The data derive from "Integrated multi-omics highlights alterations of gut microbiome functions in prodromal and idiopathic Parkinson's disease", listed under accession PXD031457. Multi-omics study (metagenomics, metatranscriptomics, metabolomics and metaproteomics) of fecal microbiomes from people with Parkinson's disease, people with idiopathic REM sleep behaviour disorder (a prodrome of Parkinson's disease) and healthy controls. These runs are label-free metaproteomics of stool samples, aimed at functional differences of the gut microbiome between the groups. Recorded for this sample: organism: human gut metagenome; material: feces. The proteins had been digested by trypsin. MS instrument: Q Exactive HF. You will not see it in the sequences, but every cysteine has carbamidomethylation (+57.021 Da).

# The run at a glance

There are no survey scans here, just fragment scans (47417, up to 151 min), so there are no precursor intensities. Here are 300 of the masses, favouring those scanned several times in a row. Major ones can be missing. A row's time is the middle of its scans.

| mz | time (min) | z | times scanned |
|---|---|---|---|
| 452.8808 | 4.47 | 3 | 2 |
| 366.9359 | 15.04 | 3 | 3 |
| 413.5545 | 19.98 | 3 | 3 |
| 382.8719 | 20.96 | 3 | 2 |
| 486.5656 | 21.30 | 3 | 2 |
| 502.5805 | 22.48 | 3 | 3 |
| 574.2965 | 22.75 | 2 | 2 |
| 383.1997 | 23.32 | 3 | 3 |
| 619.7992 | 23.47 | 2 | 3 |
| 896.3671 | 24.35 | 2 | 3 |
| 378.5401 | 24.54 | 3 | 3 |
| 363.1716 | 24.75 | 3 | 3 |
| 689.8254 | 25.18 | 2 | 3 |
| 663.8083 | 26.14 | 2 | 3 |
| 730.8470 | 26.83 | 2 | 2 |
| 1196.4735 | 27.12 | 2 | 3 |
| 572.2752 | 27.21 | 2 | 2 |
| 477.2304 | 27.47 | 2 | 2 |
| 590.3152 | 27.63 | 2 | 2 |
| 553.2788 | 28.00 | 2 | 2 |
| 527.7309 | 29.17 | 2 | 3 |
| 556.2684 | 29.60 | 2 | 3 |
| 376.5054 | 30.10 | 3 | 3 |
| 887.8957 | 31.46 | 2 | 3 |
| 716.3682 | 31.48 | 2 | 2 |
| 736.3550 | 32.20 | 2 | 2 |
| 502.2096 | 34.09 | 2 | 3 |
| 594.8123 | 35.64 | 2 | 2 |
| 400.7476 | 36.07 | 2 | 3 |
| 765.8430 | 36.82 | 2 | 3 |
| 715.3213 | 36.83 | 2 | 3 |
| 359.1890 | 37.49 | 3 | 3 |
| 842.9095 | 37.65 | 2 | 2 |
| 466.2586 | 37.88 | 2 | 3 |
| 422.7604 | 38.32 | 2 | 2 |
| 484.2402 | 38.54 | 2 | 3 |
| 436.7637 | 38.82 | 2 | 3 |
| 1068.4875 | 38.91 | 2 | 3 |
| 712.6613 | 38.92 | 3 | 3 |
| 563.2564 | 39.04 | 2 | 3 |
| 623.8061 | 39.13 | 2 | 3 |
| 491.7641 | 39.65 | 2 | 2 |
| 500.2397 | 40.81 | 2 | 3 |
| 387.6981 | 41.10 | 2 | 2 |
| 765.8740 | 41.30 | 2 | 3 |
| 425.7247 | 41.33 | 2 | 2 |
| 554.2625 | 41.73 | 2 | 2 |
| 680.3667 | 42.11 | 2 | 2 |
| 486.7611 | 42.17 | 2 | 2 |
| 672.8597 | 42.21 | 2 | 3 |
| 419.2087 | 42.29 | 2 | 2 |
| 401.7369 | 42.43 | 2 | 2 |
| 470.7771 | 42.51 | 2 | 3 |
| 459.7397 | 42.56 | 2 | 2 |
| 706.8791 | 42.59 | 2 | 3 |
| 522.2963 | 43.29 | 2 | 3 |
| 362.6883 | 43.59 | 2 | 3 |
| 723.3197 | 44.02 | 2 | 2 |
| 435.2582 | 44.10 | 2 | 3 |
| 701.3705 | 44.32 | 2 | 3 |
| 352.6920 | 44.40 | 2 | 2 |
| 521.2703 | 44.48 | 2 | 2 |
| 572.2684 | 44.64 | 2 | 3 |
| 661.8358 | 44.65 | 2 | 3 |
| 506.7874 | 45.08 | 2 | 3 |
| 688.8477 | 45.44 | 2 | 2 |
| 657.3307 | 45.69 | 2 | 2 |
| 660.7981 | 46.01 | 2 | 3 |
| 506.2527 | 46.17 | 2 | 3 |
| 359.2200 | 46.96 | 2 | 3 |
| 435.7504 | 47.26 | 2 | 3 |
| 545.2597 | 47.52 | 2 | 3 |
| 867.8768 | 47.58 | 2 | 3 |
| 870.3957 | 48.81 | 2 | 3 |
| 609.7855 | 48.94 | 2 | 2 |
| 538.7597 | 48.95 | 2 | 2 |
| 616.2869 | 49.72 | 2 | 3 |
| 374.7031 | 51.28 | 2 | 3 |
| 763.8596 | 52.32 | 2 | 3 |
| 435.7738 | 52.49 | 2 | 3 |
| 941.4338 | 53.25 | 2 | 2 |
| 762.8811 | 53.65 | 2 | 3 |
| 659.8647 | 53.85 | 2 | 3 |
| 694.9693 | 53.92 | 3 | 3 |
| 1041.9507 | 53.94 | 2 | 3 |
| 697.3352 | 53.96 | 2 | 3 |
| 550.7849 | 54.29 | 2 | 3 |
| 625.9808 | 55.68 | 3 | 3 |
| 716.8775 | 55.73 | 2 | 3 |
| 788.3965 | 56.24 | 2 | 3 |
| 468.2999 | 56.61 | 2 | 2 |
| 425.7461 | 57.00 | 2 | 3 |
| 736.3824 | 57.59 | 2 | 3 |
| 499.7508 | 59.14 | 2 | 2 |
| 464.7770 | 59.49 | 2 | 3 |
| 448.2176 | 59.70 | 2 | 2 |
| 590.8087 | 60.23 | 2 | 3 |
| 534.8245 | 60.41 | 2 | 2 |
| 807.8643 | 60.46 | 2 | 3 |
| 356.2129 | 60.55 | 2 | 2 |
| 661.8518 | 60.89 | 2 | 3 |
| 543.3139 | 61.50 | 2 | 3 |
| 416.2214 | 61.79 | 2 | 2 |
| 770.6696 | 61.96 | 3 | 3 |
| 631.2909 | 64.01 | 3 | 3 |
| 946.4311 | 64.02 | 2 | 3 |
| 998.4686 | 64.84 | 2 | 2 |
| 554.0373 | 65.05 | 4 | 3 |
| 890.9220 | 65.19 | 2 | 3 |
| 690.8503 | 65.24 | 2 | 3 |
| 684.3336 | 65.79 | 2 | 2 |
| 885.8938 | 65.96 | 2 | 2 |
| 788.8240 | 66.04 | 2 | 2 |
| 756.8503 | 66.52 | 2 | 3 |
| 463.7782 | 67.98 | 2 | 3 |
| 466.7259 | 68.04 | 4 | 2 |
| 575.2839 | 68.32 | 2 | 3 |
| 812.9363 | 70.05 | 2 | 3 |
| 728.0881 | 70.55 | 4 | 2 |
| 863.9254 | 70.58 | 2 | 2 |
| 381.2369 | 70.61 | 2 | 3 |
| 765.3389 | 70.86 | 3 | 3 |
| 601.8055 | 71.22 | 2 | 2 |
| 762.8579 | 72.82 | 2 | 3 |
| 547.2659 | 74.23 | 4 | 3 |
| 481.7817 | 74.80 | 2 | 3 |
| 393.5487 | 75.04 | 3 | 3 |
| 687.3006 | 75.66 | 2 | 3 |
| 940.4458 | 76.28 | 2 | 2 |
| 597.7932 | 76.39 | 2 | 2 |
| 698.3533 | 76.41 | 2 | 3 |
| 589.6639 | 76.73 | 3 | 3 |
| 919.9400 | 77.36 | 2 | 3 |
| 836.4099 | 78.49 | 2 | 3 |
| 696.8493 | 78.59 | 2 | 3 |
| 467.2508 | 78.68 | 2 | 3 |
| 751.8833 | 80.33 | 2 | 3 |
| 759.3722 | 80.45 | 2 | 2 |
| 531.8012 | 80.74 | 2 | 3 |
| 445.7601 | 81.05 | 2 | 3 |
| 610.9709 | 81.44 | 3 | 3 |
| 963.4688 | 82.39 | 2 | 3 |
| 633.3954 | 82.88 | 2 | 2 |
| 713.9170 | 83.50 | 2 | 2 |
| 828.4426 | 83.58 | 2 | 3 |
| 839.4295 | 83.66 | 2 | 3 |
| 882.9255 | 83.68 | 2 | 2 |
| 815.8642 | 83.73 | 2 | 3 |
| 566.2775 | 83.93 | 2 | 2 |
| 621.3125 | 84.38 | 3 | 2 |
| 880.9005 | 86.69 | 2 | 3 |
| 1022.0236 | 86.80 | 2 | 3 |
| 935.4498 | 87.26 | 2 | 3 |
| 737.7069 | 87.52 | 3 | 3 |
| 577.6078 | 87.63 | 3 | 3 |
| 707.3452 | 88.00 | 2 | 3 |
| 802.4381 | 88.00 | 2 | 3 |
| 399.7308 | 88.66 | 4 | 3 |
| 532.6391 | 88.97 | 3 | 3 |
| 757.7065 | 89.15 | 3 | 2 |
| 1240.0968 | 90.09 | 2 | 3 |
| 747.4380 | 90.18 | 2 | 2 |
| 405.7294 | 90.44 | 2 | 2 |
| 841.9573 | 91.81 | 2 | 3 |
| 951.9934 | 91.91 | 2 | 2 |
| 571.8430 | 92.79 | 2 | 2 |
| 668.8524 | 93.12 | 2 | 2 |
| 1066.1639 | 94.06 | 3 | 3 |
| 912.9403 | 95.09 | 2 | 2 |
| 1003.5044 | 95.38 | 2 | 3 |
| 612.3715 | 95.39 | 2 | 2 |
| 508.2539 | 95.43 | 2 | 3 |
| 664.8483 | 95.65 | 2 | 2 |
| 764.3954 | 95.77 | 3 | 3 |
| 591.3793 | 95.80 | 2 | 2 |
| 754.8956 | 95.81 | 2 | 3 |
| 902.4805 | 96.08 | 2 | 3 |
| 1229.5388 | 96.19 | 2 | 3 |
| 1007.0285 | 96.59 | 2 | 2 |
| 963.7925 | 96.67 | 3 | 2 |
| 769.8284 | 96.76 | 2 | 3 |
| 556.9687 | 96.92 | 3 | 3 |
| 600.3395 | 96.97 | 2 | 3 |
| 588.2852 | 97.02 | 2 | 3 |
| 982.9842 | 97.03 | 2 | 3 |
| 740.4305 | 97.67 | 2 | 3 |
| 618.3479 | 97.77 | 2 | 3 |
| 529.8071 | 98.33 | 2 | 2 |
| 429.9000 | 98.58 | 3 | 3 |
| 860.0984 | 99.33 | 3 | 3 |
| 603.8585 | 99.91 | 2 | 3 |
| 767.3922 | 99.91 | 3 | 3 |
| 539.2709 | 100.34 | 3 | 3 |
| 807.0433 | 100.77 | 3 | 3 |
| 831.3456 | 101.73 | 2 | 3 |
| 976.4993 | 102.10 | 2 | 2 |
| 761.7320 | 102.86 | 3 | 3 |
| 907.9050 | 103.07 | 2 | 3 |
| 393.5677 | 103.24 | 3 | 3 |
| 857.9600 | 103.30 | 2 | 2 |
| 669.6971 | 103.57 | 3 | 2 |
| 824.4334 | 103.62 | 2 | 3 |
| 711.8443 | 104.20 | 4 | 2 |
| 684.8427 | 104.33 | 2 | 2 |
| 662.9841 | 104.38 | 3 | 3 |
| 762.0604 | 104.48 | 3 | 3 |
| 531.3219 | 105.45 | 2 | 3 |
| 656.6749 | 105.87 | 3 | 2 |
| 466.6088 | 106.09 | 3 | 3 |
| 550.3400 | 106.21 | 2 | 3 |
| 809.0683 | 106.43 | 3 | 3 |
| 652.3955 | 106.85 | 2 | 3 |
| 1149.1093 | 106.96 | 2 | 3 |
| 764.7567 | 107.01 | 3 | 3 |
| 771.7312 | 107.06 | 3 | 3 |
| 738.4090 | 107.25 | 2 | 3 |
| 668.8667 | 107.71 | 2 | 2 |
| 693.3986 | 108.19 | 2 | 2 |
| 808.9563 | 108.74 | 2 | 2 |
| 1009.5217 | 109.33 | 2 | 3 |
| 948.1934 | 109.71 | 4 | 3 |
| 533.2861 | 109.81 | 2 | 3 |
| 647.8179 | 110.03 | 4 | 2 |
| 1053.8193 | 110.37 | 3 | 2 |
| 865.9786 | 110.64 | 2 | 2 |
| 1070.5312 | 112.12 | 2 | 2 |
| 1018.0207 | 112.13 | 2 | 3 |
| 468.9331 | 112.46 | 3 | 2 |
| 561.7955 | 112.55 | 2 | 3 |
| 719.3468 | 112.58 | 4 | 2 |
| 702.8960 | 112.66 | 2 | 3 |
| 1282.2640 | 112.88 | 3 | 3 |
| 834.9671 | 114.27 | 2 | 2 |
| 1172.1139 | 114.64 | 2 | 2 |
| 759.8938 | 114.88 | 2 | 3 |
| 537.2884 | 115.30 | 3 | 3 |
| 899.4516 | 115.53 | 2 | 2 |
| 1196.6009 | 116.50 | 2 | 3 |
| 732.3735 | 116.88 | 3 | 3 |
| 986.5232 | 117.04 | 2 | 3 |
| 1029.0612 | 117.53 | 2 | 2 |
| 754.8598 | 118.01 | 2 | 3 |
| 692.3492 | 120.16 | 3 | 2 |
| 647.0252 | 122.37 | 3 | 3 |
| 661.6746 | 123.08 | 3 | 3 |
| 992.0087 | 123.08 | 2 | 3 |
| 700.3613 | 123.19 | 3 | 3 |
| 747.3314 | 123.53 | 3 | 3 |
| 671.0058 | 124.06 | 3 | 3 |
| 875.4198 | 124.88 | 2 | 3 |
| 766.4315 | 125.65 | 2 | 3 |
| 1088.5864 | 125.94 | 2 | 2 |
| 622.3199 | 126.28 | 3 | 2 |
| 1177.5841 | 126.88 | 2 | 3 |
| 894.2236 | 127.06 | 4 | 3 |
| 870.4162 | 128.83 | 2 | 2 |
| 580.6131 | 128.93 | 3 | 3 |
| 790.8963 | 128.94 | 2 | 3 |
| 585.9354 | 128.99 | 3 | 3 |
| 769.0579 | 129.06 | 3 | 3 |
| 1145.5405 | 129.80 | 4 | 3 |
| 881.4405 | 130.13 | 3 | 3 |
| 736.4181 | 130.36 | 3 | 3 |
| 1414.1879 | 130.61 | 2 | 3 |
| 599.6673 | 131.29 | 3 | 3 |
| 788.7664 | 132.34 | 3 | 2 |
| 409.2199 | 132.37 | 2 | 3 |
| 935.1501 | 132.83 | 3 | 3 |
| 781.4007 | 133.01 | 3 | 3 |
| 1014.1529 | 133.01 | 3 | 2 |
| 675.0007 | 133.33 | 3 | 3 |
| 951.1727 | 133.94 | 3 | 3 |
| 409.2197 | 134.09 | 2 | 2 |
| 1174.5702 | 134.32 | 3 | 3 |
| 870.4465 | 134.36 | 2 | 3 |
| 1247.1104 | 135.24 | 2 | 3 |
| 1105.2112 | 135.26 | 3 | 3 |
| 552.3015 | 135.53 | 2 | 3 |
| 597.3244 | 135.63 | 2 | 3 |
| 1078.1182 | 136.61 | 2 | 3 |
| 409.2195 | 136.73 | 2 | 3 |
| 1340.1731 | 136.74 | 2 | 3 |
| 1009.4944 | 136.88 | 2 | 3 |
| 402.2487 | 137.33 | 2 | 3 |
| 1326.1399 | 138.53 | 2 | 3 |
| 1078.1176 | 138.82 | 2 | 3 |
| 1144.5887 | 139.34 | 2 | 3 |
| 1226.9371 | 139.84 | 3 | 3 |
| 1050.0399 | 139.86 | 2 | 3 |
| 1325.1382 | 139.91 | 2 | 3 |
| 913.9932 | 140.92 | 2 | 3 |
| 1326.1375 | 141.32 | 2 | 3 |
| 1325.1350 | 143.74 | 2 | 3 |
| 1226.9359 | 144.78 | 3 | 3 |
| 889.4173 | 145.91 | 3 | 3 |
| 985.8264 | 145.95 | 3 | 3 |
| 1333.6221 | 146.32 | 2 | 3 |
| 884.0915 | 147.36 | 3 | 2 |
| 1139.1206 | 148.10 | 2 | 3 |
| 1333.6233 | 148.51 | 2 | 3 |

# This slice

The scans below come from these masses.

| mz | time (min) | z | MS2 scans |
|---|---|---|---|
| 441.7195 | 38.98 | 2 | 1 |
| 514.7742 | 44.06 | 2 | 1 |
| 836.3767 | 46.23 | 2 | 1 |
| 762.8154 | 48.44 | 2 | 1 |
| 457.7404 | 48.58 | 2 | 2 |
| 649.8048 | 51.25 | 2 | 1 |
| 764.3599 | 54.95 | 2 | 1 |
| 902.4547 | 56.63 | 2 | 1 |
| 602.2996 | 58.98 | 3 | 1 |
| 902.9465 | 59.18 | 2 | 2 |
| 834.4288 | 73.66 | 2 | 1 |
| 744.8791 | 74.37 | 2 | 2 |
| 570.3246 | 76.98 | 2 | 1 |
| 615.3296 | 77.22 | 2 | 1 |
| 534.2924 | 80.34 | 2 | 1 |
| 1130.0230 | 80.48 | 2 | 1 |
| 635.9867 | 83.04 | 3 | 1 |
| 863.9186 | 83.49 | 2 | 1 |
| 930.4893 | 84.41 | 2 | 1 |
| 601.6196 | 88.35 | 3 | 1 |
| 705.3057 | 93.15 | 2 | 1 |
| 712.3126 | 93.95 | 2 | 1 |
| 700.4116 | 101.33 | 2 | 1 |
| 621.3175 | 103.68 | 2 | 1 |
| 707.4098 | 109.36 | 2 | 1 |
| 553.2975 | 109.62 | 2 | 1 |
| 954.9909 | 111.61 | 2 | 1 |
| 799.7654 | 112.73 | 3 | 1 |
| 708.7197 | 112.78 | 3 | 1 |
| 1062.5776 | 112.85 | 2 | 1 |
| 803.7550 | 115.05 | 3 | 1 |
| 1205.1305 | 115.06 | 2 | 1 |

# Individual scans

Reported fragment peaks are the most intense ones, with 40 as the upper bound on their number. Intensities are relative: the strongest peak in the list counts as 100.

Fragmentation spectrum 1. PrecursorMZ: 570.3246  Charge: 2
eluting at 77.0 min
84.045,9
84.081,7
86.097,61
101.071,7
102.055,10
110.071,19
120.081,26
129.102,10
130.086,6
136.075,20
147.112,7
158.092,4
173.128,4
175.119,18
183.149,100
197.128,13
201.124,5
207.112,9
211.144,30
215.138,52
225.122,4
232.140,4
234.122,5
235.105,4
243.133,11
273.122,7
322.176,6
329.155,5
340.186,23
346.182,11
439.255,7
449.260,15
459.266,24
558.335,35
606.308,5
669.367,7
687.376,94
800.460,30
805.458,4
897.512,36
Candidate peptides:
  ELPIEVINGR | 40%
  ELPIEVLNGR | 40%
  ELPLEVINGR | 20%
Fragment matches, assuming the first: {"y1": 175.119, "y2": 232.140, "y3": 346.182, "y4": 459.266, "y5": 558.335, "y6": 687.376, "y7": 800.460, "y8": 897.512, "y8++": 449.260, "b2": 243.133, "b3": 340.186, "y1-NH3": 158.092, "y3-NH3": 329.155, "y6-H2O": 669.367, "b2-H2O": 225.122, "b3-H2O": 322.176, "a1": 102.055, "a2": 215.138, "internal LP-CO": 183.149, "internal LP": 211.144, "internal PIEV": 439.255, "imm E-H2O": 84.045, "imm L/I": 86.097}

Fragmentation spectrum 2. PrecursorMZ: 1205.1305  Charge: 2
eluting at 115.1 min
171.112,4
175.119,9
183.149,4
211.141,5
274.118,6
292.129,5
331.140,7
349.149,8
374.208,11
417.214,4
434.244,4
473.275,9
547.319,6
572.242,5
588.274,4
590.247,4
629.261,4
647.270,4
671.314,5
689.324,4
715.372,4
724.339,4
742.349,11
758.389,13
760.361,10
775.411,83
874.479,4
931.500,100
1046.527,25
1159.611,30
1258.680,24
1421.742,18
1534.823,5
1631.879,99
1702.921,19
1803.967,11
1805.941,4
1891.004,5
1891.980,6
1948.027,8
Candidate peptides:
  GIGSFGSTAPLYVIDGVPMGTTIR | 99%
Fragment matches: {"y1": 175.119, "y5": 547.319, "y7": 775.411, "y8": 874.479, "y9": 931.500, "y10": 1046.527, "y11": 1159.611, "y12": 1258.680, "y13": 1421.742, "y14": 1534.823, "y15": 1631.879, "y16": 1702.921, "y17": 1803.967, "y18": 1891.004, "y19": 1948.027, "b2": 171.112, "y4-NH3": 473.275, "y7-NH3": 758.389, "b7-H2O": 588.274, "b8-H2O": 689.324, "b9-H2O": 760.361, "internal GSF-H2O": 274.118, "internal GSF": 292.129, "internal GSFG": 349.149, "internal PLY": 374.208}

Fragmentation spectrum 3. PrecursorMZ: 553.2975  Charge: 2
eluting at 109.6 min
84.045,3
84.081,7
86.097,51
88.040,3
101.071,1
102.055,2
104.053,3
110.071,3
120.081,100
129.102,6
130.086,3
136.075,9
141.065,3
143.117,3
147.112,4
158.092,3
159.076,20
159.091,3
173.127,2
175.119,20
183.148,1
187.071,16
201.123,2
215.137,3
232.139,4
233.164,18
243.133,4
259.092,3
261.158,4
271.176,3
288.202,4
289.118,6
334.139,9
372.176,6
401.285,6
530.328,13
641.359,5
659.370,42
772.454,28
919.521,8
Candidate peptides:
  DAFIEELLR | 99%
Fragment matches: {"y1": 175.119, "y2": 288.202, "y3": 401.285, "y4": 530.328, "y5": 659.370, "y6": 772.454, "y7": 919.521, "b2": 187.071, "b3": 334.139, "y1-NH3": 158.092, "y2-NH3": 271.176, "y5-H2O": 641.359, "a1": 88.040, "a2": 159.076, "internal IE-CO": 215.137, "internal FI-CO": 233.164, "internal IE": 243.133, "internal EE": 259.092, "internal FI": 261.158, "internal IEE": 372.176, "imm E-H2O": 84.045, "imm L/I": 86.097, "imm E": 102.055, "imm F": 120.081}

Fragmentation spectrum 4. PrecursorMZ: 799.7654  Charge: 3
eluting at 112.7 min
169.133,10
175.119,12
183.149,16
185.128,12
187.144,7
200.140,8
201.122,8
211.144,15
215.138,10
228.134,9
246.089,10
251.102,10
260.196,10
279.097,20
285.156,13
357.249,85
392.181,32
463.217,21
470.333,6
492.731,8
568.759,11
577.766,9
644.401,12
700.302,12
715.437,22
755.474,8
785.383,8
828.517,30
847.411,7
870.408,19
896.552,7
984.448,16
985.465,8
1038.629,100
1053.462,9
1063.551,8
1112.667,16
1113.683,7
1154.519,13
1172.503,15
Candidate peptides:
  FVNHSDVAGGSTLGNILASSIPLK | 90%
Fragment matches: {"y2": 260.196, "y3": 357.249, "y4": 470.333, "y6": 644.401, "y7": 715.437, "y8": 828.517, "y11": 1112.667, "b6": 700.302, "b8": 870.408, "b10": 984.448, "b10++": 492.731, "b16++": 785.383, "b11-H2O": 1053.462, "b12-H2O": 1154.519, "b12-H2O++": 577.766, "internal IP-CO": 183.149, "internal LA": 185.128, "internal TL-CO": 187.144, "internal NI-CO": 200.140, "internal SI": 201.122, "internal IP": 211.144, "internal TL": 215.138, "internal NI": 228.134, "internal LGN": 285.156}

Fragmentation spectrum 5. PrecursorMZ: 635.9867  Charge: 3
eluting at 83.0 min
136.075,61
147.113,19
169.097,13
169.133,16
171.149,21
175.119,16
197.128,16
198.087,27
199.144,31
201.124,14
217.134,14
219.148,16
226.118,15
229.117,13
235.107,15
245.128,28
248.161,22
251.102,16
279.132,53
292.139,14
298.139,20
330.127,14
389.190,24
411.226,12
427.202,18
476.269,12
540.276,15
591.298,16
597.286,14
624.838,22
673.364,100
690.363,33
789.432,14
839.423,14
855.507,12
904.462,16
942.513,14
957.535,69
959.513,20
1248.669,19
Candidate peptides:
  NKPAELADYDVVDDITK | 99%
Fragment matches: {"y1": 147.113, "y2": 248.161, "y4": 476.269, "y5": 591.298, "y6": 690.363, "y7": 789.432, "y8": 904.462, "b5": 540.276, "b8": 839.423, "b2-NH3": 226.118, "internal PAE": 298.139, "internal VDD": 330.127, "internal PAEL": 411.226, "internal PAELAD": 597.286, "imm Y": 136.075}

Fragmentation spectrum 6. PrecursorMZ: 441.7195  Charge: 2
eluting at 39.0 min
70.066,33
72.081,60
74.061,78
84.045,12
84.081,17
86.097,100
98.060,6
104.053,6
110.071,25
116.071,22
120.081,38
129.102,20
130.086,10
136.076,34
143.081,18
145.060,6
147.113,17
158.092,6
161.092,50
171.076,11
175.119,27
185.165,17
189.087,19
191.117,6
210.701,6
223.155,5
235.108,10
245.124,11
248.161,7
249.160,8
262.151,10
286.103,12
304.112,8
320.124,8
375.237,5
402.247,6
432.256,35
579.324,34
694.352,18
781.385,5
Candidate peptides:
  TSDFGISR | 98%
Fragment matches: {"y1": 175.119, "y2": 262.151, "y3": 375.237, "y4": 432.256, "y5": 579.324, "y6": 694.352, "y7": 781.385, "b2": 189.087, "b3": 304.112, "y1-NH3": 158.092, "y2-NH3": 245.124, "b2-H2O": 171.076, "b3-H2O": 286.103, "a1": 74.061, "a2": 161.092, "internal DFG": 320.124, "imm L/I": 86.097, "imm F": 120.081}

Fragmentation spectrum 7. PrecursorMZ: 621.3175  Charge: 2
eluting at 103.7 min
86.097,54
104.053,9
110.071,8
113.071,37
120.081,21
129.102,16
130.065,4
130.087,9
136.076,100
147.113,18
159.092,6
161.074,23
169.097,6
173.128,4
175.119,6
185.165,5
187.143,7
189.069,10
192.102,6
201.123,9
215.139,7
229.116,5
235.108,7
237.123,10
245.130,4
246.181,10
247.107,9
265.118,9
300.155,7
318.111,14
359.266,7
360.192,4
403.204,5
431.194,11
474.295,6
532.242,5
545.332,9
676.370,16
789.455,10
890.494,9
Candidate peptides:
  GMYTLMADIVK | 99%
Fragment matches: {"y1": 147.113, "y2": 246.181, "y3": 359.266, "y4": 474.295, "y5": 545.332, "y6": 676.370, "y7": 789.455, "y8": 890.494, "b2": 189.069, "y1-H2O": 129.102, "y1-NH3": 130.087, "a2": 161.074, "internal TL-CO": 187.143, "internal TL": 215.139, "internal YT-CO": 237.123, "internal LM": 245.130, "internal YT-H2O": 247.107, "internal YT": 265.118, "internal ADI": 300.155, "internal MAD": 318.111, "internal LMAD": 431.194, "imm L/I": 86.097, "imm M": 104.053, "imm Y": 136.076}

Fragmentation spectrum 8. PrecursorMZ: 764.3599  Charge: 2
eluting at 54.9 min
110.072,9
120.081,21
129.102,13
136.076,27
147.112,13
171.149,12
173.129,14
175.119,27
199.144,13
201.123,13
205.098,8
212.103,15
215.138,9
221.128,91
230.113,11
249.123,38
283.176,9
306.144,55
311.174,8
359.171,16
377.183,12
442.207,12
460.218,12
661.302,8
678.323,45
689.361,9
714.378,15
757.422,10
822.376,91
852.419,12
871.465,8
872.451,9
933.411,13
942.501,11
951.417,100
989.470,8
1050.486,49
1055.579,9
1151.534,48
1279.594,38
Candidate peptides:
  TFGATVEGSPSMSTR | 99%
Fragment matches: {"y1": 175.119, "y6": 678.323, "y8": 822.376, "y9": 951.417, "y10": 1050.486, "y11": 1151.534, "y13": 1279.594, "b2": 249.123, "b3": 306.144, "b4": 377.183, "y6-NH3": 661.302, "y9-H2O": 933.411, "b4-H2O": 359.171, "b5-H2O": 460.218, "a2": 221.128, "internal TV-CO": 173.129, "internal TV": 201.123, "internal FG": 205.098, "internal GAT-H2O": 212.103, "internal GAT": 230.113, "imm F": 120.081}

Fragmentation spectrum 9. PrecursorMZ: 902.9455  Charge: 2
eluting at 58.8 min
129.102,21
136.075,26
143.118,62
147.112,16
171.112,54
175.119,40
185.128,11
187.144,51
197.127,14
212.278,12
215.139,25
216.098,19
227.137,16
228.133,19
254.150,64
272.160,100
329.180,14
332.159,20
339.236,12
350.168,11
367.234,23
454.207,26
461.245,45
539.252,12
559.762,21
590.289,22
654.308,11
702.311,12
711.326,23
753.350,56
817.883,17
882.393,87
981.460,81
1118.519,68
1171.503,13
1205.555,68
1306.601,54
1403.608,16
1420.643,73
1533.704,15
Candidate peptides:
  GITINTSHVEYQ[+0.9840]TANR | 85%
  GITINTSHVEYQTAN[+0.9840]R | 15%
Fragment matches, assuming the first: {"y1": 175.119, "y4": 461.245, "y5": 590.289, "y6": 753.350, "y7": 882.393, "y8": 981.460, "y9": 1118.519, "y9++": 559.762, "y10": 1205.555, "y11": 1306.601, "y12": 1420.643, "y14++": 817.883, "b2": 171.112, "b3": 272.160, "y12-NH3": 1403.608, "y12-NH3++": 702.311, "b3-H2O": 254.150, "b4-H2O": 367.234, "a2": 143.118, "internal IT-CO": 187.144, "internal IT-H2O": 197.127, "internal IT": 215.139, "internal NT": 216.098, "internal IN": 228.133, "internal TIN": 329.180, "imm Y": 136.075}

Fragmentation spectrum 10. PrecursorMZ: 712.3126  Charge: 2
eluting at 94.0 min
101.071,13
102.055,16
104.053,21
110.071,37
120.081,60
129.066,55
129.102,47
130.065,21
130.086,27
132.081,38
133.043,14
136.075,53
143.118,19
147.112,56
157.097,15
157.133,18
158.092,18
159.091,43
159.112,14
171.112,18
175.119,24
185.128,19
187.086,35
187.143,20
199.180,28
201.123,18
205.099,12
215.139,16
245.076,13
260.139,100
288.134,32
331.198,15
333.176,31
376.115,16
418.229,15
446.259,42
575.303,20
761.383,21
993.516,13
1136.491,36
Candidate peptides: no confident match

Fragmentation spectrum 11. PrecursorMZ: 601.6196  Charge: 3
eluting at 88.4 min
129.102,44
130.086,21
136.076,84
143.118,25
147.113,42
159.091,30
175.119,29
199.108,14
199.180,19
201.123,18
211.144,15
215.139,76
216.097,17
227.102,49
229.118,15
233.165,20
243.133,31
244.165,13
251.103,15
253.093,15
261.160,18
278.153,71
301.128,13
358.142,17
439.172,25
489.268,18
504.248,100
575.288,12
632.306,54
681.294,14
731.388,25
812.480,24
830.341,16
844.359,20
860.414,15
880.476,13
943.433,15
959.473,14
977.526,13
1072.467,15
Candidate peptides:
  LEWDHYVEVGAPEMK | 99%
Fragment matches: {"y1": 147.113, "y2": 278.153, "y4": 504.248, "y5": 575.288, "y6": 632.306, "y7": 731.388, "y8": 860.414, "y9": 959.473, "b2": 243.133, "b5": 681.294, "b6": 844.359, "b7": 943.433, "b8": 1072.467, "y1-H2O": 129.102, "y1-NH3": 130.086, "a2": 215.139, "internal PE-CO": 199.108, "internal VE-CO": 201.123, "internal PE": 227.102, "internal VE": 229.118, "internal DH": 253.093, "internal HY": 301.128, "internal PEM": 358.142, "internal WDH": 439.172, "imm Y": 136.076, "imm W": 159.091}

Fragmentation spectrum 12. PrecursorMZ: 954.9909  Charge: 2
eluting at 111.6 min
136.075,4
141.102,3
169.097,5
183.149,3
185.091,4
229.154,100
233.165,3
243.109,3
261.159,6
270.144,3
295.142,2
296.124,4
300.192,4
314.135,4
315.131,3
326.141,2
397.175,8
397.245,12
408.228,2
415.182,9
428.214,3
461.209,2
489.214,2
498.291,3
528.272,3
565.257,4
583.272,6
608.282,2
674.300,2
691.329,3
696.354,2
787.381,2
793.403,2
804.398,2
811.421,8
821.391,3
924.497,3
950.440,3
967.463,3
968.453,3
Candidate peptides:
  IFFANQTYLPSETPAPL | 99%
Fragment matches: {"y2": 229.154, "y3": 300.192, "y4": 397.245, "y5": 498.291, "y8": 811.421, "y9": 924.497, "b2": 261.159, "b3": 408.228, "y7-H2O": 696.354, "y8-H2O": 793.403, "b7-H2O": 804.398, "b8-H2O": 967.463, "b8-NH3": 968.453, "a2": 233.165, "internal PA-CO": 141.102, "internal PA": 169.097, "internal PS": 185.091, "internal NQ": 243.109, "internal TPA": 270.144, "internal FF": 295.142, "internal PSE-H2O": 296.124, "internal PSE": 314.135, "internal PSET": 415.182, "internal PSETPA": 583.272, "imm Y": 136.075}

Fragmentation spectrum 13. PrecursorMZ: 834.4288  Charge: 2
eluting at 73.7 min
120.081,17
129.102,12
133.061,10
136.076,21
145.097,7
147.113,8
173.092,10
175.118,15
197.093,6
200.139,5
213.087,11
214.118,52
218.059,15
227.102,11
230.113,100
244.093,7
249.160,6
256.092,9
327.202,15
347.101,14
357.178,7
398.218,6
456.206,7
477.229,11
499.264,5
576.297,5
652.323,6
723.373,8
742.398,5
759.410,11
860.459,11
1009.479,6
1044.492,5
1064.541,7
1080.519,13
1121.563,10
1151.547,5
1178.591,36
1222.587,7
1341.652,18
Candidate peptides:
  VNLYGGGFTGQSQALR | 99%
Fragment matches: {"y1": 175.118, "y7": 759.410, "y8": 860.459, "y10": 1064.541, "y11": 1121.563, "y12": 1178.591, "y13": 1341.652, "b2": 214.118, "b3": 327.202, "b2-NH3": 197.093, "imm F": 120.081, "imm Y": 136.076}

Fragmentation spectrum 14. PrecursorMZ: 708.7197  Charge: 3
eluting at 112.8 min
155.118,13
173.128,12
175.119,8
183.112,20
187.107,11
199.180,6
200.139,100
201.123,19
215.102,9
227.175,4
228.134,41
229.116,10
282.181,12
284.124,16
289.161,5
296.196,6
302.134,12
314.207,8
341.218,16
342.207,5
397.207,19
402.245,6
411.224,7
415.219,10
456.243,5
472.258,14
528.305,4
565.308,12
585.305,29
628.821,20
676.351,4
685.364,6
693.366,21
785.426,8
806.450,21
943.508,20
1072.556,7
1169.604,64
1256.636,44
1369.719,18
Candidate peptides:
  NLIDVSLLSPEHLQYLNR | 99%
Fragment matches: {"y1": 175.119, "y2": 289.161, "y3": 402.245, "y4": 565.308, "y5": 693.366, "y6": 806.450, "y7": 943.508, "y7++": 472.258, "y8": 1072.556, "y9": 1169.604, "y9++": 585.305, "y10": 1256.636, "y10++": 628.821, "y11": 1369.719, "y11++": 685.364, "y13++": 785.426, "b2": 228.134, "b3": 341.218, "b4": 456.243, "a2": 200.139, "internal SL-CO": 173.128, "internal SL-H2O": 183.112, "internal VS": 187.107, "internal LI-CO": 199.180, "internal SL": 201.123, "internal DV": 215.102, "internal LI": 227.175, "internal ID": 229.116, "internal DVS-H2O": 284.124, "internal SLL-H2O": 296.196, "internal DVS": 302.134, "internal SLL": 314.207, "internal IDVS": 415.219}

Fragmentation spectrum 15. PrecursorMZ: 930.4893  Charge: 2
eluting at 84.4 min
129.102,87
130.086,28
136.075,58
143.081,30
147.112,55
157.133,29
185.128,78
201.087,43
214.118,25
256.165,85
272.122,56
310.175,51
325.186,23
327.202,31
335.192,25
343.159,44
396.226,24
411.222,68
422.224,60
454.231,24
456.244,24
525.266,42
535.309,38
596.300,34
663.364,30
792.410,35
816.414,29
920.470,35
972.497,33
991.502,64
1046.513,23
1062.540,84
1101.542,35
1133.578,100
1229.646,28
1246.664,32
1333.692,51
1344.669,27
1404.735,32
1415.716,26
Candidate peptides:
  LAAAEASLAAAQEQLSSTK | 99%
Fragment matches: {"y1": 147.112, "y3": 335.192, "y4": 422.224, "y5": 535.309, "y6": 663.364, "y7": 792.410, "y8": 920.470, "y9": 991.502, "y10": 1062.540, "y11": 1133.578, "y12": 1246.664, "y13": 1333.692, "y14": 1404.735, "b2": 185.128, "b3": 256.165, "b4": 327.202, "b5": 456.244, "y1-H2O": 129.102, "y1-NH3": 130.086, "y12-NH3": 1229.646, "b7-H2O": 596.300, "a2": 157.133, "internal AA": 143.081, "internal AE": 201.087, "internal AAA": 214.118, "internal AAE": 272.122, "internal AAAE": 343.159}

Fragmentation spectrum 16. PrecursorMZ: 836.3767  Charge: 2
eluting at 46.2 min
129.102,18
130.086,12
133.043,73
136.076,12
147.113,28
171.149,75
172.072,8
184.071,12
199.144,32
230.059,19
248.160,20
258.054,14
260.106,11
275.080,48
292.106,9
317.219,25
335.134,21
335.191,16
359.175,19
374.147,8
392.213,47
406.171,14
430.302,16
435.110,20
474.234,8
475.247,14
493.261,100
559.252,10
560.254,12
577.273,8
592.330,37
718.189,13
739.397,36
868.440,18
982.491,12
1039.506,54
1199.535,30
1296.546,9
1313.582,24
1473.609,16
Candidate peptides: no reliable match

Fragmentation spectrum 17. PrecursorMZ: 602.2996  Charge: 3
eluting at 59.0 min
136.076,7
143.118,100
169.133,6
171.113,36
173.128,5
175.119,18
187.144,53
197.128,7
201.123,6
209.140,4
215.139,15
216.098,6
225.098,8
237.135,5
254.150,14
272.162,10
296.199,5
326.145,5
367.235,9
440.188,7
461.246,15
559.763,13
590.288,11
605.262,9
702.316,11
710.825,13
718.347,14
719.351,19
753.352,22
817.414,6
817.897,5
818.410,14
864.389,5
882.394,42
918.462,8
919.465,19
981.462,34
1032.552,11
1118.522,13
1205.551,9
Same neutral mass as scan 9, at another charge and at about the same time. Recurring here: that scan's y5, y6, y7, y8, y9, y9++, y10 and y14++.
Candidate peptides:
  GITINTSHVEYQ[+0.9840]TANR | 90%
  GITINTSHVEYQTAN[+0.9840]R | 5%
Fragment matches, assuming the first: {"y1": 175.119, "y4": 461.246, "y5": 590.288, "y6": 753.352, "y7": 882.394, "y8": 981.462, "y9": 1118.522, "y9++": 559.763, "y10": 1205.551, "y12++": 710.825, "y14++": 817.897, "b2": 171.113, "b3": 272.162, "y7-H2O": 864.389, "y12-NH3++": 702.316, "b3-H2O": 254.150, "b4-H2O": 367.235, "a2": 143.118, "internal IT-CO": 187.144, "internal IT-H2O": 197.128, "internal HV-CO": 209.140, "internal IT": 215.139, "internal NT": 216.098, "internal SH": 225.098, "internal HV": 237.135, "internal TSH": 326.145, "internal NTSH": 440.188, "imm Y": 136.076}

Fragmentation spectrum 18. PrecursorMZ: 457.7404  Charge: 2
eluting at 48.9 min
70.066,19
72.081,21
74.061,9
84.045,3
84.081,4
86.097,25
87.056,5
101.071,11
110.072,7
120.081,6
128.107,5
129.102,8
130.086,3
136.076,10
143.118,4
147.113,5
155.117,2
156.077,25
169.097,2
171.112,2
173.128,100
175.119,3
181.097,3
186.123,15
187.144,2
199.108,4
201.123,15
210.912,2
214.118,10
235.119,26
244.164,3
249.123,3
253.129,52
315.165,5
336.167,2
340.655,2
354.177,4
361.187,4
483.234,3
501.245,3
Candidate peptides:
  TVNVFTPH | 99%
Fragment matches: {"y1": 156.077, "y2": 253.129, "y3": 354.177, "y4": 501.245, "b2": 201.123, "b3": 315.165, "y2-H2O": 235.119, "y3-H2O": 336.167, "y4-H2O": 483.234, "a1": 74.061, "a2": 173.128, "internal TP-CO": 171.112, "internal TP-H2O": 181.097, "internal VN-CO": 186.123, "internal TP": 199.108, "internal VN": 214.118, "internal FT": 249.123, "internal NVF": 361.187, "imm P": 70.066, "imm V": 72.081, "imm N": 87.056, "imm H": 110.072, "imm F": 120.081}

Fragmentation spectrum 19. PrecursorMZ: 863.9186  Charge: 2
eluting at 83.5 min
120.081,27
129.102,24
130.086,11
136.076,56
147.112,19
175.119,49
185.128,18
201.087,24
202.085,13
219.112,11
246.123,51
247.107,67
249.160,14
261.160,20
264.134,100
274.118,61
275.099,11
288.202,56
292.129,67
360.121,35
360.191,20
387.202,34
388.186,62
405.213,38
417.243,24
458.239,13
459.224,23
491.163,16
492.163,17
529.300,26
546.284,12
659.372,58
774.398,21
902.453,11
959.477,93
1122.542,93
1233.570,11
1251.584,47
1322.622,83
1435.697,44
Candidate peptides:
  QYIAEYGQDLEEIR | 99%
Fragment matches: {"y1": 175.119, "y2": 288.202, "y3": 417.243, "y4": 546.284, "y5": 659.372, "y6": 774.398, "y7": 902.453, "y8": 959.477, "y9": 1122.542, "y10": 1251.584, "y11": 1322.622, "y12": 1435.697, "b2": 292.129, "b3": 405.213, "y10-H2O": 1233.570, "b2-H2O": 274.118, "b2-NH3": 275.099, "b3-H2O": 387.202, "b3-NH3": 388.186, "b4-H2O": 458.239, "b4-NH3": 459.224, "a2": 264.134, "internal IA": 185.128, "internal AE": 201.087, "imm Y": 136.076}

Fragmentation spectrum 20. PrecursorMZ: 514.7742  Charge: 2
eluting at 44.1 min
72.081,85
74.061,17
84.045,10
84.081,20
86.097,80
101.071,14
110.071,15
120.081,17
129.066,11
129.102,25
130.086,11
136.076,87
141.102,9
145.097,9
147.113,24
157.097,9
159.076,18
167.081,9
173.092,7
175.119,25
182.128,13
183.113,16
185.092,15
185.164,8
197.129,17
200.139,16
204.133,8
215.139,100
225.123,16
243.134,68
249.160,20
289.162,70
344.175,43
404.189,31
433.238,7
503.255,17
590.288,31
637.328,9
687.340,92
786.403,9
Candidate peptides:
  EIVPSVN[+0.9840]GGR | 99%
Fragment matches: {"y1": 175.119, "y3": 289.162, "y4": 404.189, "y5": 503.255, "y6": 590.288, "y7": 687.340, "y7++": 344.175, "y8": 786.403, "b2": 243.134, "b2-H2O": 225.123, "a2": 215.139, "internal PS-CO": 157.097, "internal PS-H2O": 167.081, "internal PS": 185.092, "internal VP": 197.129, "imm V": 72.081, "imm E-H2O": 84.045, "imm L/I": 86.097}

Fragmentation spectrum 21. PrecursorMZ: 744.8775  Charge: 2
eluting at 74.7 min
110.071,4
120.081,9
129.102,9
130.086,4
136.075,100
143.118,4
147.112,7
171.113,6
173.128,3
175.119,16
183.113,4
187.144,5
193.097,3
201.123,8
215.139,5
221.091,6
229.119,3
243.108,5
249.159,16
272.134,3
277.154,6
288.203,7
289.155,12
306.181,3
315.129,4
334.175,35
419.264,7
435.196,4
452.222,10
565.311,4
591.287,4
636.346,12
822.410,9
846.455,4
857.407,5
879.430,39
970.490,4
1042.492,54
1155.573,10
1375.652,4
Candidate peptides:
  IGYIYGGEAIYNR | 99%
Fragment matches: {"y1": 175.119, "y3": 452.222, "y4": 565.311, "y5": 636.346, "y7": 822.410, "y8": 879.430, "y9": 1042.492, "y10": 1155.573, "y12": 1375.652, "b2": 171.113, "b3": 334.175, "y2-NH3": 272.134, "y3-NH3": 435.196, "a2": 143.118, "a3": 306.181, "internal GY-CO": 193.097, "internal GY": 221.091, "internal YI-CO": 249.159, "internal YI": 277.154, "internal GGEA": 315.129, "imm Y": 136.075}

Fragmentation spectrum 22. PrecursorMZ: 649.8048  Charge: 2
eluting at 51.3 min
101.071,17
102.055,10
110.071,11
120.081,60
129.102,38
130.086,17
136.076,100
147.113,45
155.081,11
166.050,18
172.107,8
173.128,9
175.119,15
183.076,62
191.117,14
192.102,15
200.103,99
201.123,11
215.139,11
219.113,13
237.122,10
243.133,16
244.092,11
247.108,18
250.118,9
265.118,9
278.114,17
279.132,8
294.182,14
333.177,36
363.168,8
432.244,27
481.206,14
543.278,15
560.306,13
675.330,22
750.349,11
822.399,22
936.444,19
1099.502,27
Candidate peptides:
  AQYNFDQVGEK | 99%
Fragment matches: {"y1": 147.113, "y3": 333.177, "y4": 432.244, "y5": 560.306, "y6": 675.330, "y7": 822.399, "y8": 936.444, "y9": 1099.502, "b2": 200.103, "b3": 363.168, "y1-H2O": 129.102, "y1-NH3": 130.086, "y5-NH3": 543.278, "b2-NH3": 183.076, "a2": 172.107, "internal DQ": 244.092, "internal YN-CO": 250.118, "internal YN": 278.114, "imm Q": 101.071, "imm E": 102.055, "imm F": 120.081, "imm Y": 136.076}

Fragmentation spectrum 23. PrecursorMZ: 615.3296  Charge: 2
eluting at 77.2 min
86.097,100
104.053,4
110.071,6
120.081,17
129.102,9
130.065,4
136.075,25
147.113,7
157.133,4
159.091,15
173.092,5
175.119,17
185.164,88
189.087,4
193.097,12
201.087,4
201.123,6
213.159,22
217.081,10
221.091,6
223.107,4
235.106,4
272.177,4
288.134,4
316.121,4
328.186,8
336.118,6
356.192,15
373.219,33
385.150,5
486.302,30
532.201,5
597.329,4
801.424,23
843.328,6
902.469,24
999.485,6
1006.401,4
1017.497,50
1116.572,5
Candidate peptides:
  LVDTWEIPTR | 99%
Fragment matches: {"y1": 175.119, "y3": 373.219, "y4": 486.302, "y6": 801.424, "y7": 902.469, "y8": 1017.497, "y9": 1116.572, "b2": 213.159, "b3": 328.186, "y3-NH3": 356.192, "y5-H2O": 597.329, "y8-H2O": 999.485, "a2": 185.164, "internal DT-CO": 189.087, "internal DT": 217.081, "internal TW": 288.134, "internal DTWE": 532.201, "imm L/I": 86.097, "imm W": 159.091}

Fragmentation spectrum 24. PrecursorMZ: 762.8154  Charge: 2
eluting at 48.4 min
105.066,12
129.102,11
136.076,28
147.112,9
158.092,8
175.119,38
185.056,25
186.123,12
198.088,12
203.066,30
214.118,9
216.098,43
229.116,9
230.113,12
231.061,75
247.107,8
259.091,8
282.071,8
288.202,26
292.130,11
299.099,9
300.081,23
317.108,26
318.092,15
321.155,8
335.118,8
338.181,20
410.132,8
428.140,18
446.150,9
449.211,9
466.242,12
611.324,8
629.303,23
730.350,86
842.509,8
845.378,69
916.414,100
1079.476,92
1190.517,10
Candidate peptides:
  DDSQYADTYQYR | 99%
Fragment matches: {"y1": 175.119, "y2": 338.181, "y3": 466.242, "y4": 629.303, "y5": 730.350, "y6": 845.378, "y7": 916.414, "y8": 1079.476, "b2": 231.061, "b3": 318.092, "b4": 446.150, "y1-NH3": 158.092, "y2-NH3": 321.155, "y3-NH3": 449.211, "y9-NH3": 1190.517, "b3-H2O": 300.081, "b4-H2O": 428.140, "a2": 203.066, "internal SQ-H2O": 198.088, "internal SQ": 216.098, "internal QY": 292.130, "imm Y": 136.076}

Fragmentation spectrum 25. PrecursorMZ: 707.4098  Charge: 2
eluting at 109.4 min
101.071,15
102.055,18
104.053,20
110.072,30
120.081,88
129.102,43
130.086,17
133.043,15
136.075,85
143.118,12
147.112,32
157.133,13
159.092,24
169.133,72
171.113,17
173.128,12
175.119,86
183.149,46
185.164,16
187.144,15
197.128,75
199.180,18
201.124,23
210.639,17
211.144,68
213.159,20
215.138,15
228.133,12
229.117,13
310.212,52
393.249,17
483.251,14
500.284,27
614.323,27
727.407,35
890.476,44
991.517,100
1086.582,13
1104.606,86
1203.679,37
Candidate peptides:
  LPVLTYLNPLDR | 99%
Fragment matches: {"y1": 175.119, "y4": 500.284, "y5": 614.323, "y6": 727.407, "y7": 890.476, "y8": 991.517, "y9": 1104.606, "y10": 1203.679, "b2": 211.144, "b3": 310.212, "y4-NH3": 483.251, "y9-H2O": 1086.582, "a2": 183.149, "internal PV-CO": 169.133, "internal VL-CO": 185.164, "internal LT-CO": 187.144, "internal PV": 197.128, "internal LD-CO": 201.124, "internal VL": 213.159, "internal LT": 215.138, "internal LN": 228.133, "internal LD": 229.117, "imm Y": 136.075}

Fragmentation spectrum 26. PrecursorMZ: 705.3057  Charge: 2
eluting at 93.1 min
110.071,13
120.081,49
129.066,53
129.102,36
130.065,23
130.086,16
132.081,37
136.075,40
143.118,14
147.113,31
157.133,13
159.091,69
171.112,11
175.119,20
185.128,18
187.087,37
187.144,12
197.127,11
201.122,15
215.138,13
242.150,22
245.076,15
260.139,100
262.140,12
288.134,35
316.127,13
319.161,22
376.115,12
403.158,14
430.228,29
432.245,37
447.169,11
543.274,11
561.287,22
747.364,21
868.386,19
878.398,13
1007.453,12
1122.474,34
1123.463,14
Candidate peptides:
  TWDEMWELGDK | 99%
Fragment matches: {"y1": 147.113, "y2": 262.140, "y3": 319.161, "y4": 432.245, "y5": 561.287, "y6": 747.364, "y8": 1007.453, "y9": 1122.474, "b2": 288.134, "b3": 403.158, "y1-H2O": 129.102, "y1-NH3": 130.086, "y5-H2O": 543.274, "a2": 260.139, "internal LG-CO": 143.118, "internal LG": 171.112, "internal DE": 245.076, "internal WE": 316.127, "internal DEM": 376.115, "internal EMW": 447.169, "imm W": 159.091}

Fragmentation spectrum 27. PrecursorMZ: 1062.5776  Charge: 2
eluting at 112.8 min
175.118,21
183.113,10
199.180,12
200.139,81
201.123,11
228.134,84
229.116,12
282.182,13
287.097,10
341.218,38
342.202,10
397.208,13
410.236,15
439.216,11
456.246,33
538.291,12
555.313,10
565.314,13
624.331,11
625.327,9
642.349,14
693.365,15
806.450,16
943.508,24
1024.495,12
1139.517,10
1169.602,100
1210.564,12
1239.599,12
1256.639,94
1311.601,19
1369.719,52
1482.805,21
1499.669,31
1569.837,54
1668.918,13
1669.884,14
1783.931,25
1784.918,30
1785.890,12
Same neutral mass as scan 14, at another charge and at about the same time. Shared peaks include scan 14's y1, y4, y5, y6, y7, y9, y10 and y11.
Candidate peptides:
  NLIDVSLLSPEHLQYLNR | 99%
Fragment matches: {"y1": 175.118, "y4": 565.314, "y5": 693.365, "y6": 806.450, "y7": 943.508, "y9": 1169.602, "y10": 1256.639, "y11": 1369.719, "y12": 1482.805, "y13": 1569.837, "y14": 1668.918, "y15": 1783.931, "b2": 228.134, "b3": 341.218, "b4": 456.246, "b5": 555.313, "b6": 642.349, "y10-NH3": 1239.599, "b4-NH3": 439.216, "b5-NH3": 538.291, "b6-H2O": 624.331, "a2": 200.139, "internal SL-H2O": 183.113, "internal SL": 201.123, "internal ID": 229.116, "internal LID": 342.202}

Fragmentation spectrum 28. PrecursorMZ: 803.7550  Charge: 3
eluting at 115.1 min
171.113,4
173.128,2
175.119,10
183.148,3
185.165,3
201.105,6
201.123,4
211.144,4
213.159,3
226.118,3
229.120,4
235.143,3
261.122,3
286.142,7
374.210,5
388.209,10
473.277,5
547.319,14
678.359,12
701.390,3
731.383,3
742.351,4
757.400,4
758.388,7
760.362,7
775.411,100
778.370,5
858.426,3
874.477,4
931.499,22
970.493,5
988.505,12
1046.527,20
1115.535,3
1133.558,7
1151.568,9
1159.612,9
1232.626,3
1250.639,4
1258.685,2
The same neutral mass as scan 2, at another charge and at about the same time. The peaks in common include scan 2's y1, y5, y7, y8, y9, y10, y11 and y12.
Candidate peptides:
  GIGSFGSTAPLYVIDGVPMGTTIR | 99%
Fragment matches: {"y1": 175.119, "y5": 547.319, "y6": 678.359, "y7": 775.411, "y7++": 388.209, "y8": 874.477, "y9": 931.499, "y10": 1046.527, "y11": 1159.612, "y12": 1258.685, "b2": 171.113, "b9": 778.370, "b11": 988.505, "b12": 1151.568, "b13": 1250.639, "y7-H2O": 757.400, "y7-NH3": 758.388, "b9-H2O": 760.362, "b11-H2O": 970.493, "b12-H2O": 1133.558, "b13-H2O": 1232.626, "internal PL-CO": 183.148, "internal VI-CO": 185.165, "internal ID-CO": 201.123, "internal PL": 211.144, "internal VI": 213.159, "internal ID": 229.120, "internal PLYV": 473.277, "internal PLYVID": 701.390}

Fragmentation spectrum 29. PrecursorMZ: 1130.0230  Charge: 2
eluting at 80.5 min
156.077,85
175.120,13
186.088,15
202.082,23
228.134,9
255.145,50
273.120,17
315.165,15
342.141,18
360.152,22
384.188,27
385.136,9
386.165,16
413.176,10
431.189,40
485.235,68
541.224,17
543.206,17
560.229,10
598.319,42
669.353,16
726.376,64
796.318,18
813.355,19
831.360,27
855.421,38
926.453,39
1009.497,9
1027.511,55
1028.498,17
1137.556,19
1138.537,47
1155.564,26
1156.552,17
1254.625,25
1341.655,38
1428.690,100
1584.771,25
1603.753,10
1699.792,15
Candidate peptides:
  ASSNAEDGVSSVQTAEGALTEVH | 99%
Fragment matches: {"y1": 156.077, "y2": 255.145, "y3": 384.188, "y4": 485.235, "y5": 598.319, "y6": 669.353, "y7": 726.376, "y8": 855.421, "y9": 926.453, "y10": 1027.511, "y11": 1155.564, "y12": 1254.625, "y13": 1341.655, "y14": 1428.690, "y16": 1584.771, "y17": 1699.792, "b4": 360.152, "b5": 431.189, "b6": 560.229, "y10-H2O": 1009.497, "y11-H2O": 1137.556, "y11-NH3": 1138.537, "b4-H2O": 342.141, "b5-H2O": 413.176, "b6-NH3": 543.206, "internal NA": 186.088, "internal SN": 202.082, "internal VQ": 228.134, "internal SNA": 273.120, "internal SVQ": 315.165}

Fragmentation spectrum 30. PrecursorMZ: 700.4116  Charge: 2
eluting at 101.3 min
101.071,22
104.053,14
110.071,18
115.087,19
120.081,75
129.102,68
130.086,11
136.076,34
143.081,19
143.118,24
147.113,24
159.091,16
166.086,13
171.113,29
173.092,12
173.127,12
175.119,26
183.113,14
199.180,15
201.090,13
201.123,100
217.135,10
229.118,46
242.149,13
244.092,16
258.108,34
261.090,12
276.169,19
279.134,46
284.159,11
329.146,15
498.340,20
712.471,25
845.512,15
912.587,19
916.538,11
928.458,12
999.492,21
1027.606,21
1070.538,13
Candidate peptides: no peptide assigned

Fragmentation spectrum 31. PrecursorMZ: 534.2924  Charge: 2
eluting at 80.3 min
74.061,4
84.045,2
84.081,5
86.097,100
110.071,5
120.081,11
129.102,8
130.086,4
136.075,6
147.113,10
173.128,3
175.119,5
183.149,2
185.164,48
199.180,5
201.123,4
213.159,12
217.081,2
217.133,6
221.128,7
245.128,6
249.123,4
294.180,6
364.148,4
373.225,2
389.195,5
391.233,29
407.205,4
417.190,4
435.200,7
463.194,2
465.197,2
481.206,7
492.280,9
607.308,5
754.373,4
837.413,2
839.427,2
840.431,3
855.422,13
Candidate peptides:
  IVTFDTPFK | 99%
Fragment matches: {"y1": 147.113, "y2": 294.180, "y3": 391.233, "y4": 492.280, "y5": 607.308, "y6": 754.373, "y7": 855.422, "b2": 213.159, "y1-H2O": 129.102, "y1-NH3": 130.086, "y3-H2O": 373.225, "y7-H2O": 837.413, "a2": 185.164, "internal VT-CO": 173.128, "internal VT": 201.123, "internal DT": 217.081, "internal PF-CO": 217.133, "internal TF-CO": 221.128, "internal PF": 245.128, "internal TF": 249.123, "internal TFD": 364.148, "internal TFDT": 465.197, "imm T": 74.061, "imm K-NH3": 84.081, "imm L/I": 86.097, "imm F": 120.081}

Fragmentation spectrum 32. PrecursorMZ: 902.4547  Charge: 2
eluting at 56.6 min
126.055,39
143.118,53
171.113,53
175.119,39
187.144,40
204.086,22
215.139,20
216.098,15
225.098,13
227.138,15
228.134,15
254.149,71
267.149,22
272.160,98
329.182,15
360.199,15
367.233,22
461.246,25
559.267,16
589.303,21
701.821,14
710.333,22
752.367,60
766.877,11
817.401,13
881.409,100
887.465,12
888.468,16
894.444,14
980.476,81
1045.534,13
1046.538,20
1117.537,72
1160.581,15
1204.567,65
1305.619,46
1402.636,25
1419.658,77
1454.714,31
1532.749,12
Compared with scan 9, this peptide measures about 0.98 Da lighter. Recurring here: that scan's b2, b3, y1 and y4. Moved by the same mass: scan 9's y5 to 589.303, y6 to 752.367, y7 to 881.409, y8 to 980.476, y9 to 1117.537.
Candidate peptides:
  GITINTSHVEYQTANR | 99%
Fragment matches: {"y1": 175.119, "y3": 360.199, "y4": 461.246, "y5": 589.303, "y6": 752.367, "y7": 881.409, "y8": 980.476, "y9": 1117.537, "y9++": 559.267, "y10": 1204.567, "y11": 1305.619, "y12": 1419.658, "y12++": 710.333, "y13": 1532.749, "y13++": 766.877, "y14++": 817.401, "b2": 171.113, "b3": 272.160, "y12-NH3": 1402.636, "y12-NH3++": 701.821, "b3-H2O": 254.149, "b4-H2O": 367.233, "a2": 143.118, "internal IT-CO": 187.144, "internal IT": 215.139, "internal NT": 216.098, "internal SH": 225.098, "internal IN": 228.134, "internal TIN": 329.182}

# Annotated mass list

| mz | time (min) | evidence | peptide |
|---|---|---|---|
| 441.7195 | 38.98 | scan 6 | TSDFGISR |
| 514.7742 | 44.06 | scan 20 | EIVPSVN[+0.9840]GGR |
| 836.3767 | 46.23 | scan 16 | unknown |
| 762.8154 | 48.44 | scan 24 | DDSQYADTYQYR |
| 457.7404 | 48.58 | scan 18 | TVNVFTPH |
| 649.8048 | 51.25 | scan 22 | AQYNFDQVGEK |
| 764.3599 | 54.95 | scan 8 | TFGATVEGSPSMSTR |
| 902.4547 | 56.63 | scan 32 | GITINTSHVEYQTANR |
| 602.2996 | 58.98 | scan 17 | GITINTSHVEYQ[+0.9840]TANR (site uncertain) |
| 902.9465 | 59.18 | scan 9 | GITINTSHVEYQ[+0.9840]TANR (site uncertain) |
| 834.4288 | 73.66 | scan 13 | VNLYGGGFTGQSQALR |
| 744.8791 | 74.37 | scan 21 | IGYIYGGEAIYNR |
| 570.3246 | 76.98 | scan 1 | ELPIEVINGR (I or L uncertain) |
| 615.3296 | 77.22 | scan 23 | LVDTWEIPTR |
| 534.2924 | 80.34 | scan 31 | IVTFDTPFK |
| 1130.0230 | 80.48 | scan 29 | ASSNAEDGVSSVQTAEGALTEVH |
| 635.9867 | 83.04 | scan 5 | NKPAELADYDVVDDITK |
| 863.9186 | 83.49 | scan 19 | QYIAEYGQDLEEIR |
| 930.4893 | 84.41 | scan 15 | LAAAEASLAAAQEQLSSTK |
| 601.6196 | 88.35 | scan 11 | LEWDHYVEVGAPEMK |
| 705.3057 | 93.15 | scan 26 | TWDEMWELGDK |
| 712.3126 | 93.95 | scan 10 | unknown |
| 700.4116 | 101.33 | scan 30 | unknown |
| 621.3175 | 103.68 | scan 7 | GMYTLMADIVK |
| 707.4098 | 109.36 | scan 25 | LPVLTYLNPLDR |
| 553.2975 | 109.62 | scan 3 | DAFIEELLR |
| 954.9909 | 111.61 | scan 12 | IFFANQTYLPSETPAPL |
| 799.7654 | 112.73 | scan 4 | FVNHSDVAGGSTLGNILASSIPLK |
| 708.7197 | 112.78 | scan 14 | NLIDVSLLSPEHLQYLNR |
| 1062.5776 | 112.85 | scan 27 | NLIDVSLLSPEHLQYLNR |
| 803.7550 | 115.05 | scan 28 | GIGSFGSTAPLYVIDGVPMGTTIR |
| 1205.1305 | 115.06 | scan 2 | GIGSFGSTAPLYVIDGVPMGTTIR |